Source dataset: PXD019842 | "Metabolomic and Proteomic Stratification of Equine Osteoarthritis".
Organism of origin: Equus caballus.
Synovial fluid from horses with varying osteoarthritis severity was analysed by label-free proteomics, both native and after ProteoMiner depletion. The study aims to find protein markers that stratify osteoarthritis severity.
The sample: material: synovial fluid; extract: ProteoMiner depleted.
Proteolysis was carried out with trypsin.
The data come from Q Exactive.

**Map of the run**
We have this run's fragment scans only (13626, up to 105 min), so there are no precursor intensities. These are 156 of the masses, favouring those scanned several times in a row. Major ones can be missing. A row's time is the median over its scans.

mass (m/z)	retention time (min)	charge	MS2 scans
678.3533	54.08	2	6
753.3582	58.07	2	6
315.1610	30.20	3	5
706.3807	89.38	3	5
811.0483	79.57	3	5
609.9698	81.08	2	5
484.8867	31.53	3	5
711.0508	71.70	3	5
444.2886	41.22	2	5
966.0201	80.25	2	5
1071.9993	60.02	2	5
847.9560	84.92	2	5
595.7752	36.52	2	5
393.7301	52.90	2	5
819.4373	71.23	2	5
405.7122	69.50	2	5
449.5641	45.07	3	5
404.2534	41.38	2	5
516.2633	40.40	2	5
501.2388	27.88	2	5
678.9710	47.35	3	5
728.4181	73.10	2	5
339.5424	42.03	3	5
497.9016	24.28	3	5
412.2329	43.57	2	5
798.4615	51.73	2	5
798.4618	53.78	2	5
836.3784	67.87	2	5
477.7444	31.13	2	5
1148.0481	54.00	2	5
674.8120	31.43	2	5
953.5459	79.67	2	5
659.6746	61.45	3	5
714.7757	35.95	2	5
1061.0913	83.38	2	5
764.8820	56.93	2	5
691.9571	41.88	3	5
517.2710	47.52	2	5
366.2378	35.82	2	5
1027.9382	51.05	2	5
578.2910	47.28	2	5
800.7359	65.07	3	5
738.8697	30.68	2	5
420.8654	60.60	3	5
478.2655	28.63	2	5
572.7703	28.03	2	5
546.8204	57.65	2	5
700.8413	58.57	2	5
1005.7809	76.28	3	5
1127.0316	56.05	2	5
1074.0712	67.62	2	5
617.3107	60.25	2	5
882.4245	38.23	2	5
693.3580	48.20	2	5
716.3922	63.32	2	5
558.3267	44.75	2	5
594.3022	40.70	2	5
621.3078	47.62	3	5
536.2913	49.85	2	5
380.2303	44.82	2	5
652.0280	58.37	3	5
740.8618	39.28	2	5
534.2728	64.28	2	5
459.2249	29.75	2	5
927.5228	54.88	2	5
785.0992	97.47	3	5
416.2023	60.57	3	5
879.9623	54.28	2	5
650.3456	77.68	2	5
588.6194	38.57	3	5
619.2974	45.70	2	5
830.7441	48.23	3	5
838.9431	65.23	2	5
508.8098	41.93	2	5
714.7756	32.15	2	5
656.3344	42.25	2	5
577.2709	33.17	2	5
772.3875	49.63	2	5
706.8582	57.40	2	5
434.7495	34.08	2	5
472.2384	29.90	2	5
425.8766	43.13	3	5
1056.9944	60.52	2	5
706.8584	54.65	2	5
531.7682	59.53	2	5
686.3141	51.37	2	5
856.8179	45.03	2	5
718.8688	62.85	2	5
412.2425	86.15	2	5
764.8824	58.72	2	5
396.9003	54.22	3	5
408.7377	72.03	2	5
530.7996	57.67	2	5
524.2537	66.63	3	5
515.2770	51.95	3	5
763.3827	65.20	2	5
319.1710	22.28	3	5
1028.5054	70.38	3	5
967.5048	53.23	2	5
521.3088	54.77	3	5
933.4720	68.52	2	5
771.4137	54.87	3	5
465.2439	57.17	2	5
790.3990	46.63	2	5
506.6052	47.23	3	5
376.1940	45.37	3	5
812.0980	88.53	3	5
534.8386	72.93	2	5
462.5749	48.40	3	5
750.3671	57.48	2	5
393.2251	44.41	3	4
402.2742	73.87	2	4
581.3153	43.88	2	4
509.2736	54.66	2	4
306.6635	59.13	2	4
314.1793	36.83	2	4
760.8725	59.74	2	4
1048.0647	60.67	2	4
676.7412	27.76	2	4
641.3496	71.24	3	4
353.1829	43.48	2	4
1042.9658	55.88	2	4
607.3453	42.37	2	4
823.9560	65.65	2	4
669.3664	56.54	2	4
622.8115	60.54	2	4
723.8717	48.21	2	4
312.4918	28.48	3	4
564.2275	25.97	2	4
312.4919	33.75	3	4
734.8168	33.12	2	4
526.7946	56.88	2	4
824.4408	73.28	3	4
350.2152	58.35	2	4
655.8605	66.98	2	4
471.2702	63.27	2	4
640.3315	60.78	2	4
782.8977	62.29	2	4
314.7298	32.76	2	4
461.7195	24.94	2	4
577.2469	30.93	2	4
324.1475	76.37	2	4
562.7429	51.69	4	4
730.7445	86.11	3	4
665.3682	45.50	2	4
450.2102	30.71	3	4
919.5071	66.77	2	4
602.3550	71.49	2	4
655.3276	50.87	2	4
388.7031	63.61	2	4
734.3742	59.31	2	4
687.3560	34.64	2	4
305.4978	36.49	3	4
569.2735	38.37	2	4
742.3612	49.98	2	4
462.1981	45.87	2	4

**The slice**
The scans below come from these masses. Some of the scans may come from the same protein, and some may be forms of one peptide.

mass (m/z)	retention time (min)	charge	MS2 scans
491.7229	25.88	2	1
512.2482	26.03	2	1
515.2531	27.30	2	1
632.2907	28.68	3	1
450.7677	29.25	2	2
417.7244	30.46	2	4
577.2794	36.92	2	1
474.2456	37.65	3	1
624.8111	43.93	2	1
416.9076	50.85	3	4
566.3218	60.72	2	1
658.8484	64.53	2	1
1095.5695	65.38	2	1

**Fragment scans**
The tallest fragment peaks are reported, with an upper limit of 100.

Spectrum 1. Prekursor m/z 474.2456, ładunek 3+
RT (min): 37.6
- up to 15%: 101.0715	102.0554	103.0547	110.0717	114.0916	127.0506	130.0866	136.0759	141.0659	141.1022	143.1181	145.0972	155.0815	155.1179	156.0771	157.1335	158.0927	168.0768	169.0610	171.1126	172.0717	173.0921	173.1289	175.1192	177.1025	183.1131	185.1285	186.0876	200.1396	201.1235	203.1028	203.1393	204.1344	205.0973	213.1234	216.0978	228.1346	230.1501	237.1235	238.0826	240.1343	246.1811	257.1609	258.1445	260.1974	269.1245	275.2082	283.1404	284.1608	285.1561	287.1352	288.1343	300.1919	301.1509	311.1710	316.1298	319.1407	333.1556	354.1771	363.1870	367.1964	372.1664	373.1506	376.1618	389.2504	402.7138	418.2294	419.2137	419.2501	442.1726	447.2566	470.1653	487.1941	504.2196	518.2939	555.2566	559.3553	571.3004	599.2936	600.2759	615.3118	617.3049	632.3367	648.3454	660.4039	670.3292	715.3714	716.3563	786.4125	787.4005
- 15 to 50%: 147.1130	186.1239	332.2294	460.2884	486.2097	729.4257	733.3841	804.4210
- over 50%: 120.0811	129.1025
Match: QGFGNIATNADGKK (confidence 0.99)
Ions assigned: 101.0715 (a1), 120.0811 (imm(F)), 129.1025 (y1-18), 130.0866 (y1-17), 145.0972 (AT-28 internal), 147.1130 (y1), 155.0815 (AT-18 internal), 157.1335 (IA-28 internal), 158.0927 (a2), 168.0768 (b2-18), 169.0610 (b2-17), 172.0717 (GN internal), 173.0921 (AT internal), 177.1025 (GF-28 internal), 185.1285 (IA internal), 186.0876 (b2), 186.1239 (GK internal), 200.1396 (NI-28 internal), 205.0973 (GF internal), 216.0978 (TN internal), 228.1346 (NI internal), 269.1245 (ATN-18 internal), 275.2082 (y2), 285.1561 (GNI internal), 287.1352 (ATN internal), 301.1509 (DGK internal), 316.1298 (b3-17), 319.1407 (FGN internal), 332.2294 (y3), 333.1556 (b3), 367.1964 (y7^2+), 372.1664 (b4-18), 373.1506 (b4-17), 376.1618 (GFGN internal), 402.7138 (y8^2+), 447.2566 (y4), 486.2097 (b5-18), 487.1941 (b5-17), 504.2196 (b5), 518.2939 (y5), 599.2936 (b6-18), 600.2759 (b6-17), 615.3118 (y6-17), 617.3049 (b6), 632.3367 (y6), 670.3292 (b7-18), 715.3714 (y7-18), 716.3563 (y7-17), 733.3841 (y7), 786.4125 (y8-18), 787.4005 (y8-17), 804.4210 (y8)

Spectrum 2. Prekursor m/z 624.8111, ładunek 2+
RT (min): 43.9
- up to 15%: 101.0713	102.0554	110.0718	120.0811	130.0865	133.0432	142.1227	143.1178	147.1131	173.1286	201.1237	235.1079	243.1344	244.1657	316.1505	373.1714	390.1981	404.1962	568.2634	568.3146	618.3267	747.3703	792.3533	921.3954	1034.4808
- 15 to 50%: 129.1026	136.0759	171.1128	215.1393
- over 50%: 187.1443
Match: TILEEC[Carbamidomethyl]IQDK (confidence 0.99)
Ions assigned: 101.0713 (imm(Q)), 102.0554 (imm(E)), 129.1026 (y1-18), 130.0865 (y1-17), 133.0432 (imm(C(cam))), 147.1131 (y1), 187.1443 (a2), 215.1393 (b2), 243.1344 (LE internal), 373.1714 (y3-17), 390.1981 (y3), 792.3533 (y6), 921.3954 (y7), 1034.4808 (y8)

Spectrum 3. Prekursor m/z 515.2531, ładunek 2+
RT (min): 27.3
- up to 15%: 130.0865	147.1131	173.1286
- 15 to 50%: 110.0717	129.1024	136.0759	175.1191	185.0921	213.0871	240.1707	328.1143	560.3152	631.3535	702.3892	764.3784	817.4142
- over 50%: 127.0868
Match: DPDAANSAIR (confidence 0.99)
Ions assigned: 175.1191 (y1), 185.0921 (a2), 213.0871 (b2), 328.1143 (b3), 560.3152 (y5), 631.3535 (y6), 702.3892 (y7), 817.4142 (y8)

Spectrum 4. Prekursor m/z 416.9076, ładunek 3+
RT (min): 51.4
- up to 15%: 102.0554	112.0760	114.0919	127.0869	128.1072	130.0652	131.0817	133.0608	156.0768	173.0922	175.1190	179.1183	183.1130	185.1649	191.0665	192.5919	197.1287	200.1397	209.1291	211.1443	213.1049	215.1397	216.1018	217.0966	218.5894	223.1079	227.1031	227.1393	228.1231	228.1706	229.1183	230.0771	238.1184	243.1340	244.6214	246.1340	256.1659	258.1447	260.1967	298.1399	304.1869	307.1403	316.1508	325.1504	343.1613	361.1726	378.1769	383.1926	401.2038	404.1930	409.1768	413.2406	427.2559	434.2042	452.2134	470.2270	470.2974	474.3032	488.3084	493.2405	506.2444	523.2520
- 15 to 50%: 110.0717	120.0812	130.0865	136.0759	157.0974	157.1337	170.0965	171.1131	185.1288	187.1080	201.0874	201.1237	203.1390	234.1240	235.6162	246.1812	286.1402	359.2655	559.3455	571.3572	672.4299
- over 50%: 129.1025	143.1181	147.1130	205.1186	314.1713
Match: no confident match

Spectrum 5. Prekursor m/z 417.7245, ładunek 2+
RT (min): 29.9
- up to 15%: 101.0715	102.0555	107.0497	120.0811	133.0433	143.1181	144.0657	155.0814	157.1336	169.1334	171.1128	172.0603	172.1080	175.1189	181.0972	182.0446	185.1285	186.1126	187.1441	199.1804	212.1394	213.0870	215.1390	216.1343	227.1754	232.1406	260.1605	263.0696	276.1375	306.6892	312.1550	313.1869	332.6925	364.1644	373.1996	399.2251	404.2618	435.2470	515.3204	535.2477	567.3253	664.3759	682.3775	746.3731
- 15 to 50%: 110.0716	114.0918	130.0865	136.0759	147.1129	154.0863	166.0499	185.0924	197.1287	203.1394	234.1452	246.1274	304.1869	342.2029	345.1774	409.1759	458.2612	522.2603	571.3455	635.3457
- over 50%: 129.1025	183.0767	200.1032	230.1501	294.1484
Match: AQLIDM[Oxidation]K (confidence 0.99)
Ions assigned: 101.0715 (imm(Q)), 129.1025 (y1-18), 130.0865 (y1-17), 147.1129 (y1), 172.1080 (a2), 183.0767 (b2-17), 200.1032 (b2), 230.1501 (y2-64), 276.1375 (y2-18), 294.1484 (y2), 313.1869 (b3), 342.2029 (LID internal), 345.1774 (y3-64), 373.1996 (y6-18^2+), 409.1759 (y3), 458.2612 (y4-64), 522.2603 (y4), 571.3455 (y5-64), 635.3457 (y5), 746.3731 (y6-17)

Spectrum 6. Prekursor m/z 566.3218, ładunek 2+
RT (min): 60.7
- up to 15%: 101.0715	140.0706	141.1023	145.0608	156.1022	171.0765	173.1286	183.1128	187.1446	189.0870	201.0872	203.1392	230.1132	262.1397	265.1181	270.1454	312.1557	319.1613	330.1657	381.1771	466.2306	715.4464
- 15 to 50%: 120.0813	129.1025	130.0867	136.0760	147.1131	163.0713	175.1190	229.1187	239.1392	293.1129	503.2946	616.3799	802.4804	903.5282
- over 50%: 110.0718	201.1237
Match: DLTSVLSLQR (confidence 0.99)
Ions assigned: 101.0715 (imm(Q)), 171.0765 (TS-18 internal), 175.1190 (y1), 189.0870 (TS internal), 201.1237 (a2), 229.1187 (b2), 312.1557 (b3-18), 330.1657 (b3), 503.2946 (y4), 616.3799 (y5), 715.4464 (y6), 802.4804 (y7), 903.5282 (y8)

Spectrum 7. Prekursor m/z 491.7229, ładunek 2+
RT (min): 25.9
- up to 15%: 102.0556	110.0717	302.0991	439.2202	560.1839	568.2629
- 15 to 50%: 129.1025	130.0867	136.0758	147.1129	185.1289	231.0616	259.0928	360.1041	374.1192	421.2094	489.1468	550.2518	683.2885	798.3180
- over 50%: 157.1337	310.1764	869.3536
Match: LADDEEYK (confidence 0.99)
Ions assigned: 102.0556 (imm(E)), 129.1025 (y1-18), 130.0867 (y1-17), 136.0758 (imm(Y)), 147.1129 (y1), 157.1337 (a2), 185.1289 (b2), 231.0616 (DD internal), 259.0928 (EE internal), 302.0991 (ADD internal), 310.1764 (y2), 360.1041 (DDE internal), 374.1192 (DEE internal), 421.2094 (y3-18), 439.2202 (y3), 489.1468 (DDEE internal), 550.2518 (y4-18), 568.2629 (y4), 683.2885 (y5), 798.3180 (y6), 869.3536 (y7)

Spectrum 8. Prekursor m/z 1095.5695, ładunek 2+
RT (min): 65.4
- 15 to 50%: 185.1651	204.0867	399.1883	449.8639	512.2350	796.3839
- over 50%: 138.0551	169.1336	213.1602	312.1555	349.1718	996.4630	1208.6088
Match: VLSPVDSGNILVAEGNLYSDK (confidence 0.90)
Ions assigned: 185.1651 (a2), 213.1602 (b2), 312.1555 (PVD internal), 349.1718 (y3), 399.1883 (SPVD internal), 512.2350 (y4), 796.3839 (y7), 996.4630 (y9), 1208.6088 (y11)

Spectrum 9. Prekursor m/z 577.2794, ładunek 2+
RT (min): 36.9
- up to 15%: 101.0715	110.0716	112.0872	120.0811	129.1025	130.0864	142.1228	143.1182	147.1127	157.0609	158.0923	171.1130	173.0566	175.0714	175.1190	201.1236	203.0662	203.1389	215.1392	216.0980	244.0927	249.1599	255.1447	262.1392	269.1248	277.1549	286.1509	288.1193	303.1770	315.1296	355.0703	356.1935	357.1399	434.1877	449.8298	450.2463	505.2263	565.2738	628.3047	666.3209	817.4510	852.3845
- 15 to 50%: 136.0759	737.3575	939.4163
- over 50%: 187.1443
Match: TLSDATDFQR (confidence 0.99)
Ions assigned: 101.0715 (imm(Q)), 112.0872 (imm(R-17)), 120.0811 (imm(F)), 158.0923 (y1-17), 175.0714 (SD-28 internal), 175.1190 (y1), 187.1443 (a2), 201.1236 (LS internal), 203.0662 (SD internal), 215.1392 (b2), 286.1509 (y2-17), 288.1193 (DAT internal), 303.1770 (y2), 450.2463 (y3), 565.2738 (y4), 666.3209 (y5), 737.3575 (y6), 852.3845 (y7), 939.4163 (y8)

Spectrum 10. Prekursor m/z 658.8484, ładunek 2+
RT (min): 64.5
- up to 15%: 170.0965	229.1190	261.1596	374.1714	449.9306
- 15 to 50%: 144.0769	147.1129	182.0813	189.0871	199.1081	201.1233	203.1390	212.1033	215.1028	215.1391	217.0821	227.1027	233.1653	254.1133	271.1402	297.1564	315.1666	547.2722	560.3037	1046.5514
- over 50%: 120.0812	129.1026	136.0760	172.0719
Match: NGVPEFLNDLAK (confidence 0.90)
Ions assigned: 120.0812 (imm(F)), 129.1026 (y1-18), 144.0769 (a2), 147.1129 (y1), 172.0719 (b2), 199.1081 (PE-28 internal), 201.1233 (y2-17), 227.1027 (PE internal), 229.1190 (DL internal), 233.1653 (FL-28 internal), 254.1133 (b3-17), 261.1596 (FL internal), 271.1402 (b3), 374.1714 (PEF internal), 560.3037 (y5), 1046.5514 (y9)

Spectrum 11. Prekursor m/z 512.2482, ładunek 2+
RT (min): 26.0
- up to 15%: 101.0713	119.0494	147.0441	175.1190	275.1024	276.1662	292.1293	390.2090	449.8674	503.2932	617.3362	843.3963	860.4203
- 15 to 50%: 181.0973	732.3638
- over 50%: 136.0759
Match: YQDNLNTR (confidence 0.99)
Ions assigned: 101.0713 (imm(Q)), 136.0759 (imm(Y)), 175.1190 (y1), 275.1024 (b2-17), 276.1662 (y2), 292.1293 (b2), 390.2090 (y3), 503.2932 (y4), 617.3362 (y5), 732.3638 (y6), 843.3963 (y7-17), 860.4203 (y7)

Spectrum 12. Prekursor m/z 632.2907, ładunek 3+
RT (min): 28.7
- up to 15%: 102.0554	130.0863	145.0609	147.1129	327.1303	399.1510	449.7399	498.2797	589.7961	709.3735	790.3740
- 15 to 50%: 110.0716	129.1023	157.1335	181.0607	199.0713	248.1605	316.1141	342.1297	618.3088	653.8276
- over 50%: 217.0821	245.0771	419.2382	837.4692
Match: DEAGSEAGPEDPRGAHATK (confidence 0.90)
Ions assigned: 102.0554 (imm(E)), 110.0716 (imm(H)), 129.1023 (y1-18), 130.0863 (y1-17), 145.0609 (GS internal), 147.1129 (y1), 217.0821 (a2), 245.0771 (b2), 248.1605 (y2), 316.1141 (b3), 342.1297 (PED internal), 399.1510 (GPED internal), 419.2382 (y8^2+), 589.7961 (y11^2+), 618.3088 (y12^2+), 653.8276 (y13^2+), 790.3740 (y16^2+), 837.4692 (y8)

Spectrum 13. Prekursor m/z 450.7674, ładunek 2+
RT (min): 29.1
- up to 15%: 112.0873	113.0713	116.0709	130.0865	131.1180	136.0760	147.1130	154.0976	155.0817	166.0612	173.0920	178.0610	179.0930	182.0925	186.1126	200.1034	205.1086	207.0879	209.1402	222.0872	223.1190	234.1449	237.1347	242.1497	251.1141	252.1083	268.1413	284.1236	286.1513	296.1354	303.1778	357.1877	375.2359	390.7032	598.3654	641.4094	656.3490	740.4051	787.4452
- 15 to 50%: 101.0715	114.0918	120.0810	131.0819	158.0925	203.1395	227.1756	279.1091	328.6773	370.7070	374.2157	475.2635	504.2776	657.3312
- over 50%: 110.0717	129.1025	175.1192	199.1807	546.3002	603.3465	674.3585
Match: LLQATAQR (confidence 0.99)
Ions assigned: 101.0715 (imm(Q)), 112.0873 (imm(R-17)), 155.0817 (AT-18 internal), 158.0925 (y1-17), 173.0920 (AT internal), 175.1192 (y1), 199.1807 (a2), 200.1034 (QA internal), 227.1756 (b2), 242.1497 (LQ internal), 286.1513 (y2-17), 303.1778 (y2), 328.6773 (y6-18^2+), 357.1877 (y3-17), 374.2157 (y3), 475.2635 (y4), 546.3002 (y5), 656.3490 (y6-18), 657.3312 (y6-17), 674.3585 (y6), 787.4452 (y7)

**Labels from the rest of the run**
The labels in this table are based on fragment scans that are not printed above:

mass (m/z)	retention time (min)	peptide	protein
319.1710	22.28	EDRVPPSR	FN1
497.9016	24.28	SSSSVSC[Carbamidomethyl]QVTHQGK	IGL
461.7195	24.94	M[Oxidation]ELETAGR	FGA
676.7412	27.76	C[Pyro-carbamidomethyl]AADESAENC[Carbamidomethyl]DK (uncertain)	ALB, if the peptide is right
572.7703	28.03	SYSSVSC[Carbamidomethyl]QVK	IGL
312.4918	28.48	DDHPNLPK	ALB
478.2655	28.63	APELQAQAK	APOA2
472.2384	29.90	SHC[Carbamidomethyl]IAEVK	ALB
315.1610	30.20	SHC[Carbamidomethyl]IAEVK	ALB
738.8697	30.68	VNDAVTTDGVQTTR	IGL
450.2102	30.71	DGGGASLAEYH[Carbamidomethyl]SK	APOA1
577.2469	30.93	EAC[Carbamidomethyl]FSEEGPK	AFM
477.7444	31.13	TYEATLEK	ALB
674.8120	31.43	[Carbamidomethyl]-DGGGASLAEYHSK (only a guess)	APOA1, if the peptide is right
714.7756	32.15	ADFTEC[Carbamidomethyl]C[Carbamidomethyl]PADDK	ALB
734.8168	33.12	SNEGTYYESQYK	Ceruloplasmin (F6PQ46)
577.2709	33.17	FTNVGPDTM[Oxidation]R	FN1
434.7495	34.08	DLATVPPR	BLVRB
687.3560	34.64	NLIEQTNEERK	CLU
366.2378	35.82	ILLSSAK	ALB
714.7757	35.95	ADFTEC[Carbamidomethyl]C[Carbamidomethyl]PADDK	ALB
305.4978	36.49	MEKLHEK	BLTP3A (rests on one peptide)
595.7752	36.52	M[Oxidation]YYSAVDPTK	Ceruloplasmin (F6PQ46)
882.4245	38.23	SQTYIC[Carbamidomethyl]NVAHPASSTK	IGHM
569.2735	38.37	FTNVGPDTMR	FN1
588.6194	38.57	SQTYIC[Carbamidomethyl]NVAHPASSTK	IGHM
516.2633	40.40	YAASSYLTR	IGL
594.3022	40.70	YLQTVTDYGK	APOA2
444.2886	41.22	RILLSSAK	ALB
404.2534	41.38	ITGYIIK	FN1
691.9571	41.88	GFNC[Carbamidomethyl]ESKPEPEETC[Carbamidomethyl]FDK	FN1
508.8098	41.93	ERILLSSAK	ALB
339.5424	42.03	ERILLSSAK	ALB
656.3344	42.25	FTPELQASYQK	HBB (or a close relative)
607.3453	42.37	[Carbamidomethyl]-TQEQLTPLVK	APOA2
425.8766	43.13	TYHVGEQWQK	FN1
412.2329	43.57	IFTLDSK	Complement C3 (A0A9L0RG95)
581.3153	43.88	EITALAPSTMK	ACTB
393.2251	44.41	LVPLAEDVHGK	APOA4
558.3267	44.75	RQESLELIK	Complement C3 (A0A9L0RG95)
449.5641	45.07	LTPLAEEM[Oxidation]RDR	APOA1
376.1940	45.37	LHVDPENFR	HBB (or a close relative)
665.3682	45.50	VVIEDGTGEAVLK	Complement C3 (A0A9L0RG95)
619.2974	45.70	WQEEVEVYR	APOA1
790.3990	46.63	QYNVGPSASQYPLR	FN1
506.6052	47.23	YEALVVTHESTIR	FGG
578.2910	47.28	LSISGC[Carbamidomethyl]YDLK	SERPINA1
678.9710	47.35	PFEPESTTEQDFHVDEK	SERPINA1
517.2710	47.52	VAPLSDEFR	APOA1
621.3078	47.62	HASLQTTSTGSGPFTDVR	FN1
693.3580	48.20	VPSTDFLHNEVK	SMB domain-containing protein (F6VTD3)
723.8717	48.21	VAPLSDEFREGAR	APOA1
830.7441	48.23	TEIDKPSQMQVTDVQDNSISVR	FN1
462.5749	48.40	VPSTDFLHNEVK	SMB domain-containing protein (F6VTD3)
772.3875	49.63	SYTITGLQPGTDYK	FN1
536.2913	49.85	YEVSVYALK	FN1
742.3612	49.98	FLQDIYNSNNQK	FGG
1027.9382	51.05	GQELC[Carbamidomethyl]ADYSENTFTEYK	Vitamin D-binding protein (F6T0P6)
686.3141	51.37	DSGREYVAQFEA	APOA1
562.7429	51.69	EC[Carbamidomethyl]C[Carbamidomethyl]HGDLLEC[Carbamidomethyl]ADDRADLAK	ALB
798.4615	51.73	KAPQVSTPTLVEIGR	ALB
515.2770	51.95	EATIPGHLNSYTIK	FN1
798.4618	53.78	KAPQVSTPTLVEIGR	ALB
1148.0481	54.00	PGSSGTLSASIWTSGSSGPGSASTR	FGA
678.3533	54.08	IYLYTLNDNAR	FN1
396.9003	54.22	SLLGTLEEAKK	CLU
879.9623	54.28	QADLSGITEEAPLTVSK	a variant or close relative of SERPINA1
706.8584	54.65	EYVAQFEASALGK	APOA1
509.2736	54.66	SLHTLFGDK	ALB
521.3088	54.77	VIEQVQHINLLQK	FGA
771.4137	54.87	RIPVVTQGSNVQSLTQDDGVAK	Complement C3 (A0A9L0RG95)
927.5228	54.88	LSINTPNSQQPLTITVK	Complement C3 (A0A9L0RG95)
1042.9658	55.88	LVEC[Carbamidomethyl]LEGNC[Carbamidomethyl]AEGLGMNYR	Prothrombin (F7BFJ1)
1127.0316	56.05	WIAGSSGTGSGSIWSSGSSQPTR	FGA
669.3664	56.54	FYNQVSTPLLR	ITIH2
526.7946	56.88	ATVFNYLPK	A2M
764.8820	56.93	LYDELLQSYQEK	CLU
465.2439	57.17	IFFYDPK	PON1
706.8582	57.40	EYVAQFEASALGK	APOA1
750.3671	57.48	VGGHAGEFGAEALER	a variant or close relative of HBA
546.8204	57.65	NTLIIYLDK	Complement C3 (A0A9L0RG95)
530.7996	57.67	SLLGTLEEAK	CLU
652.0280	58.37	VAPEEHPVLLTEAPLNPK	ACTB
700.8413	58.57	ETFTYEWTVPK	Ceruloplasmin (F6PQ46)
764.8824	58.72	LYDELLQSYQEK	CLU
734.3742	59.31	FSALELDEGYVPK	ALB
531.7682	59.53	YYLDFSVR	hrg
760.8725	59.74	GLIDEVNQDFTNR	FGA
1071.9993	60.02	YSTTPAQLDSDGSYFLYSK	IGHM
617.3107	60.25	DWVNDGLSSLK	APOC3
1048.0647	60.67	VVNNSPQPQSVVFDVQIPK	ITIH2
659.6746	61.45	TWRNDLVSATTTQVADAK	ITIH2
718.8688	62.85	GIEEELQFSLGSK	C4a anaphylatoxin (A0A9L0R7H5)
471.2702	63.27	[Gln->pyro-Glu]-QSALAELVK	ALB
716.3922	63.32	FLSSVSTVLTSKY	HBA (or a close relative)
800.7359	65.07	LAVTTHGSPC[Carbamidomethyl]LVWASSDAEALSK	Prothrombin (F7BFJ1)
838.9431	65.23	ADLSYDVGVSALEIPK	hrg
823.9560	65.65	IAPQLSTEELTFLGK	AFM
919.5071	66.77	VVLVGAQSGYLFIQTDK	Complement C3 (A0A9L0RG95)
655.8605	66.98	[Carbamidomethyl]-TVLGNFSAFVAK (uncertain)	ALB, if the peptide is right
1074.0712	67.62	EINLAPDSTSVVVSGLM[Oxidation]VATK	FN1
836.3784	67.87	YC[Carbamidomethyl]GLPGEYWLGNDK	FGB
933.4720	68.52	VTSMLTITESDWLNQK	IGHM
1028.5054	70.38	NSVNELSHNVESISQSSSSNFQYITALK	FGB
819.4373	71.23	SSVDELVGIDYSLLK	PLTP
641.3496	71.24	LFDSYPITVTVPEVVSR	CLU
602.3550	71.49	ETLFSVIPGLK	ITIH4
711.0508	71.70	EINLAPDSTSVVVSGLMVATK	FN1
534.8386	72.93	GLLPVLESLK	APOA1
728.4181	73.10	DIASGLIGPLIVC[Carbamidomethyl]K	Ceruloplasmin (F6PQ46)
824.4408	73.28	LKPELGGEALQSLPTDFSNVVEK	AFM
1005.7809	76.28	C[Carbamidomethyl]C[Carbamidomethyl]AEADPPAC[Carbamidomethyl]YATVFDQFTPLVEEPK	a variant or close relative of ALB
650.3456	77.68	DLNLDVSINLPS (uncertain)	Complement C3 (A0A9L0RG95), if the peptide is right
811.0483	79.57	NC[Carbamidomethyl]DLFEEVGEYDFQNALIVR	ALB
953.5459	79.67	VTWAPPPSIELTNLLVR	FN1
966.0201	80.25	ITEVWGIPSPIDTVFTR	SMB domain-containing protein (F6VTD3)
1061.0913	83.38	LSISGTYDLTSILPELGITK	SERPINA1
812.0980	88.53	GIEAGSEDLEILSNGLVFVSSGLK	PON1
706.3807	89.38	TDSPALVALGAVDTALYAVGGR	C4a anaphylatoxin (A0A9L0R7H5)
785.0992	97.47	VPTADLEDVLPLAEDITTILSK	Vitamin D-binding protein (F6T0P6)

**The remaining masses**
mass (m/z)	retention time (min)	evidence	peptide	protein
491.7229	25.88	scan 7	LADDEEYK	SPTA1
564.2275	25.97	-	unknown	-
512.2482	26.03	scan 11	YQDNLNTR	SPTB
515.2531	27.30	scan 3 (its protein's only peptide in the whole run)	DPDAANSAIR	CDH11 (rests on one peptide)
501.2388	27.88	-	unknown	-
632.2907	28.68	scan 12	DEAGSEAGPEDPRGAHATK	FGA
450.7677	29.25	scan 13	LLQATAQR	SPTA1
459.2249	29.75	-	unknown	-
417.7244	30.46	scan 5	AQLIDM[Oxidation]K	FGA
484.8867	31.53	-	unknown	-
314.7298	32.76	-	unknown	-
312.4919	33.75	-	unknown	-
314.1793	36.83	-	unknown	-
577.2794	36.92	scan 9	TLSDATDFQR	SPTA1
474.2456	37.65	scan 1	QGFGNIATNADGKK	FGB
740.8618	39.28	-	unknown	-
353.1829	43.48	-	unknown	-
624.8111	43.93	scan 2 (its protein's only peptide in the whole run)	TILEEC[Carbamidomethyl]IQDK	UBAC1 (rests on one peptide)
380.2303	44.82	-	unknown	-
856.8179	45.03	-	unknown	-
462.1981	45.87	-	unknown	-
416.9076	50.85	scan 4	unknown	-
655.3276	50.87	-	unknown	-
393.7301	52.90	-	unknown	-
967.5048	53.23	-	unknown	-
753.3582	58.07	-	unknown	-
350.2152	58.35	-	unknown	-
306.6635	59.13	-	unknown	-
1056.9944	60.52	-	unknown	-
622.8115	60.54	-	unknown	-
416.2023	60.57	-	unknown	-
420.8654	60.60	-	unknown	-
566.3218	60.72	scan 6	DLTSVLSLQR	SPTB
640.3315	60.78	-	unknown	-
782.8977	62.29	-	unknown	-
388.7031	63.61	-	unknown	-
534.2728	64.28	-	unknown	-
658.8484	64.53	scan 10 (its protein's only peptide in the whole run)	NGVPEFLNDLAK	PCTP (rests on one peptide)
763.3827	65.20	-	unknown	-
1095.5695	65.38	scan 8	VLSPVDSGNILVAEGNLYSDK	SPTB
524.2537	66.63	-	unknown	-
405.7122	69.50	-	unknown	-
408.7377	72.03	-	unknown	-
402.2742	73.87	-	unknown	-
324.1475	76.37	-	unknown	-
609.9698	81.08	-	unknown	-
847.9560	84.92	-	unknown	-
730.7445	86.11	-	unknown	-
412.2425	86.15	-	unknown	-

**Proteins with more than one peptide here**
- Scans 5 and 12: 2 peptides of Fibrinogen alpha chain (FGA, A0A3Q2HTG2). These scans cover residues 158-164 and 691-709 of its 733 residues.
- Scans 6, 8 and 11: 3 peptides of Spectrin beta chain (SPTB, A0A3Q2HTV6). These scans cover residues 668-677, 928-935 and 1224-1244 of its 2342 residues.
- Scans 7, 9 and 13: 3 peptides of Spectrin alpha, erythrocytic 1 (SPTA1, F6ZK25). These scans cover residues 250-259, 595-602 and 663-670 of its 2320 residues.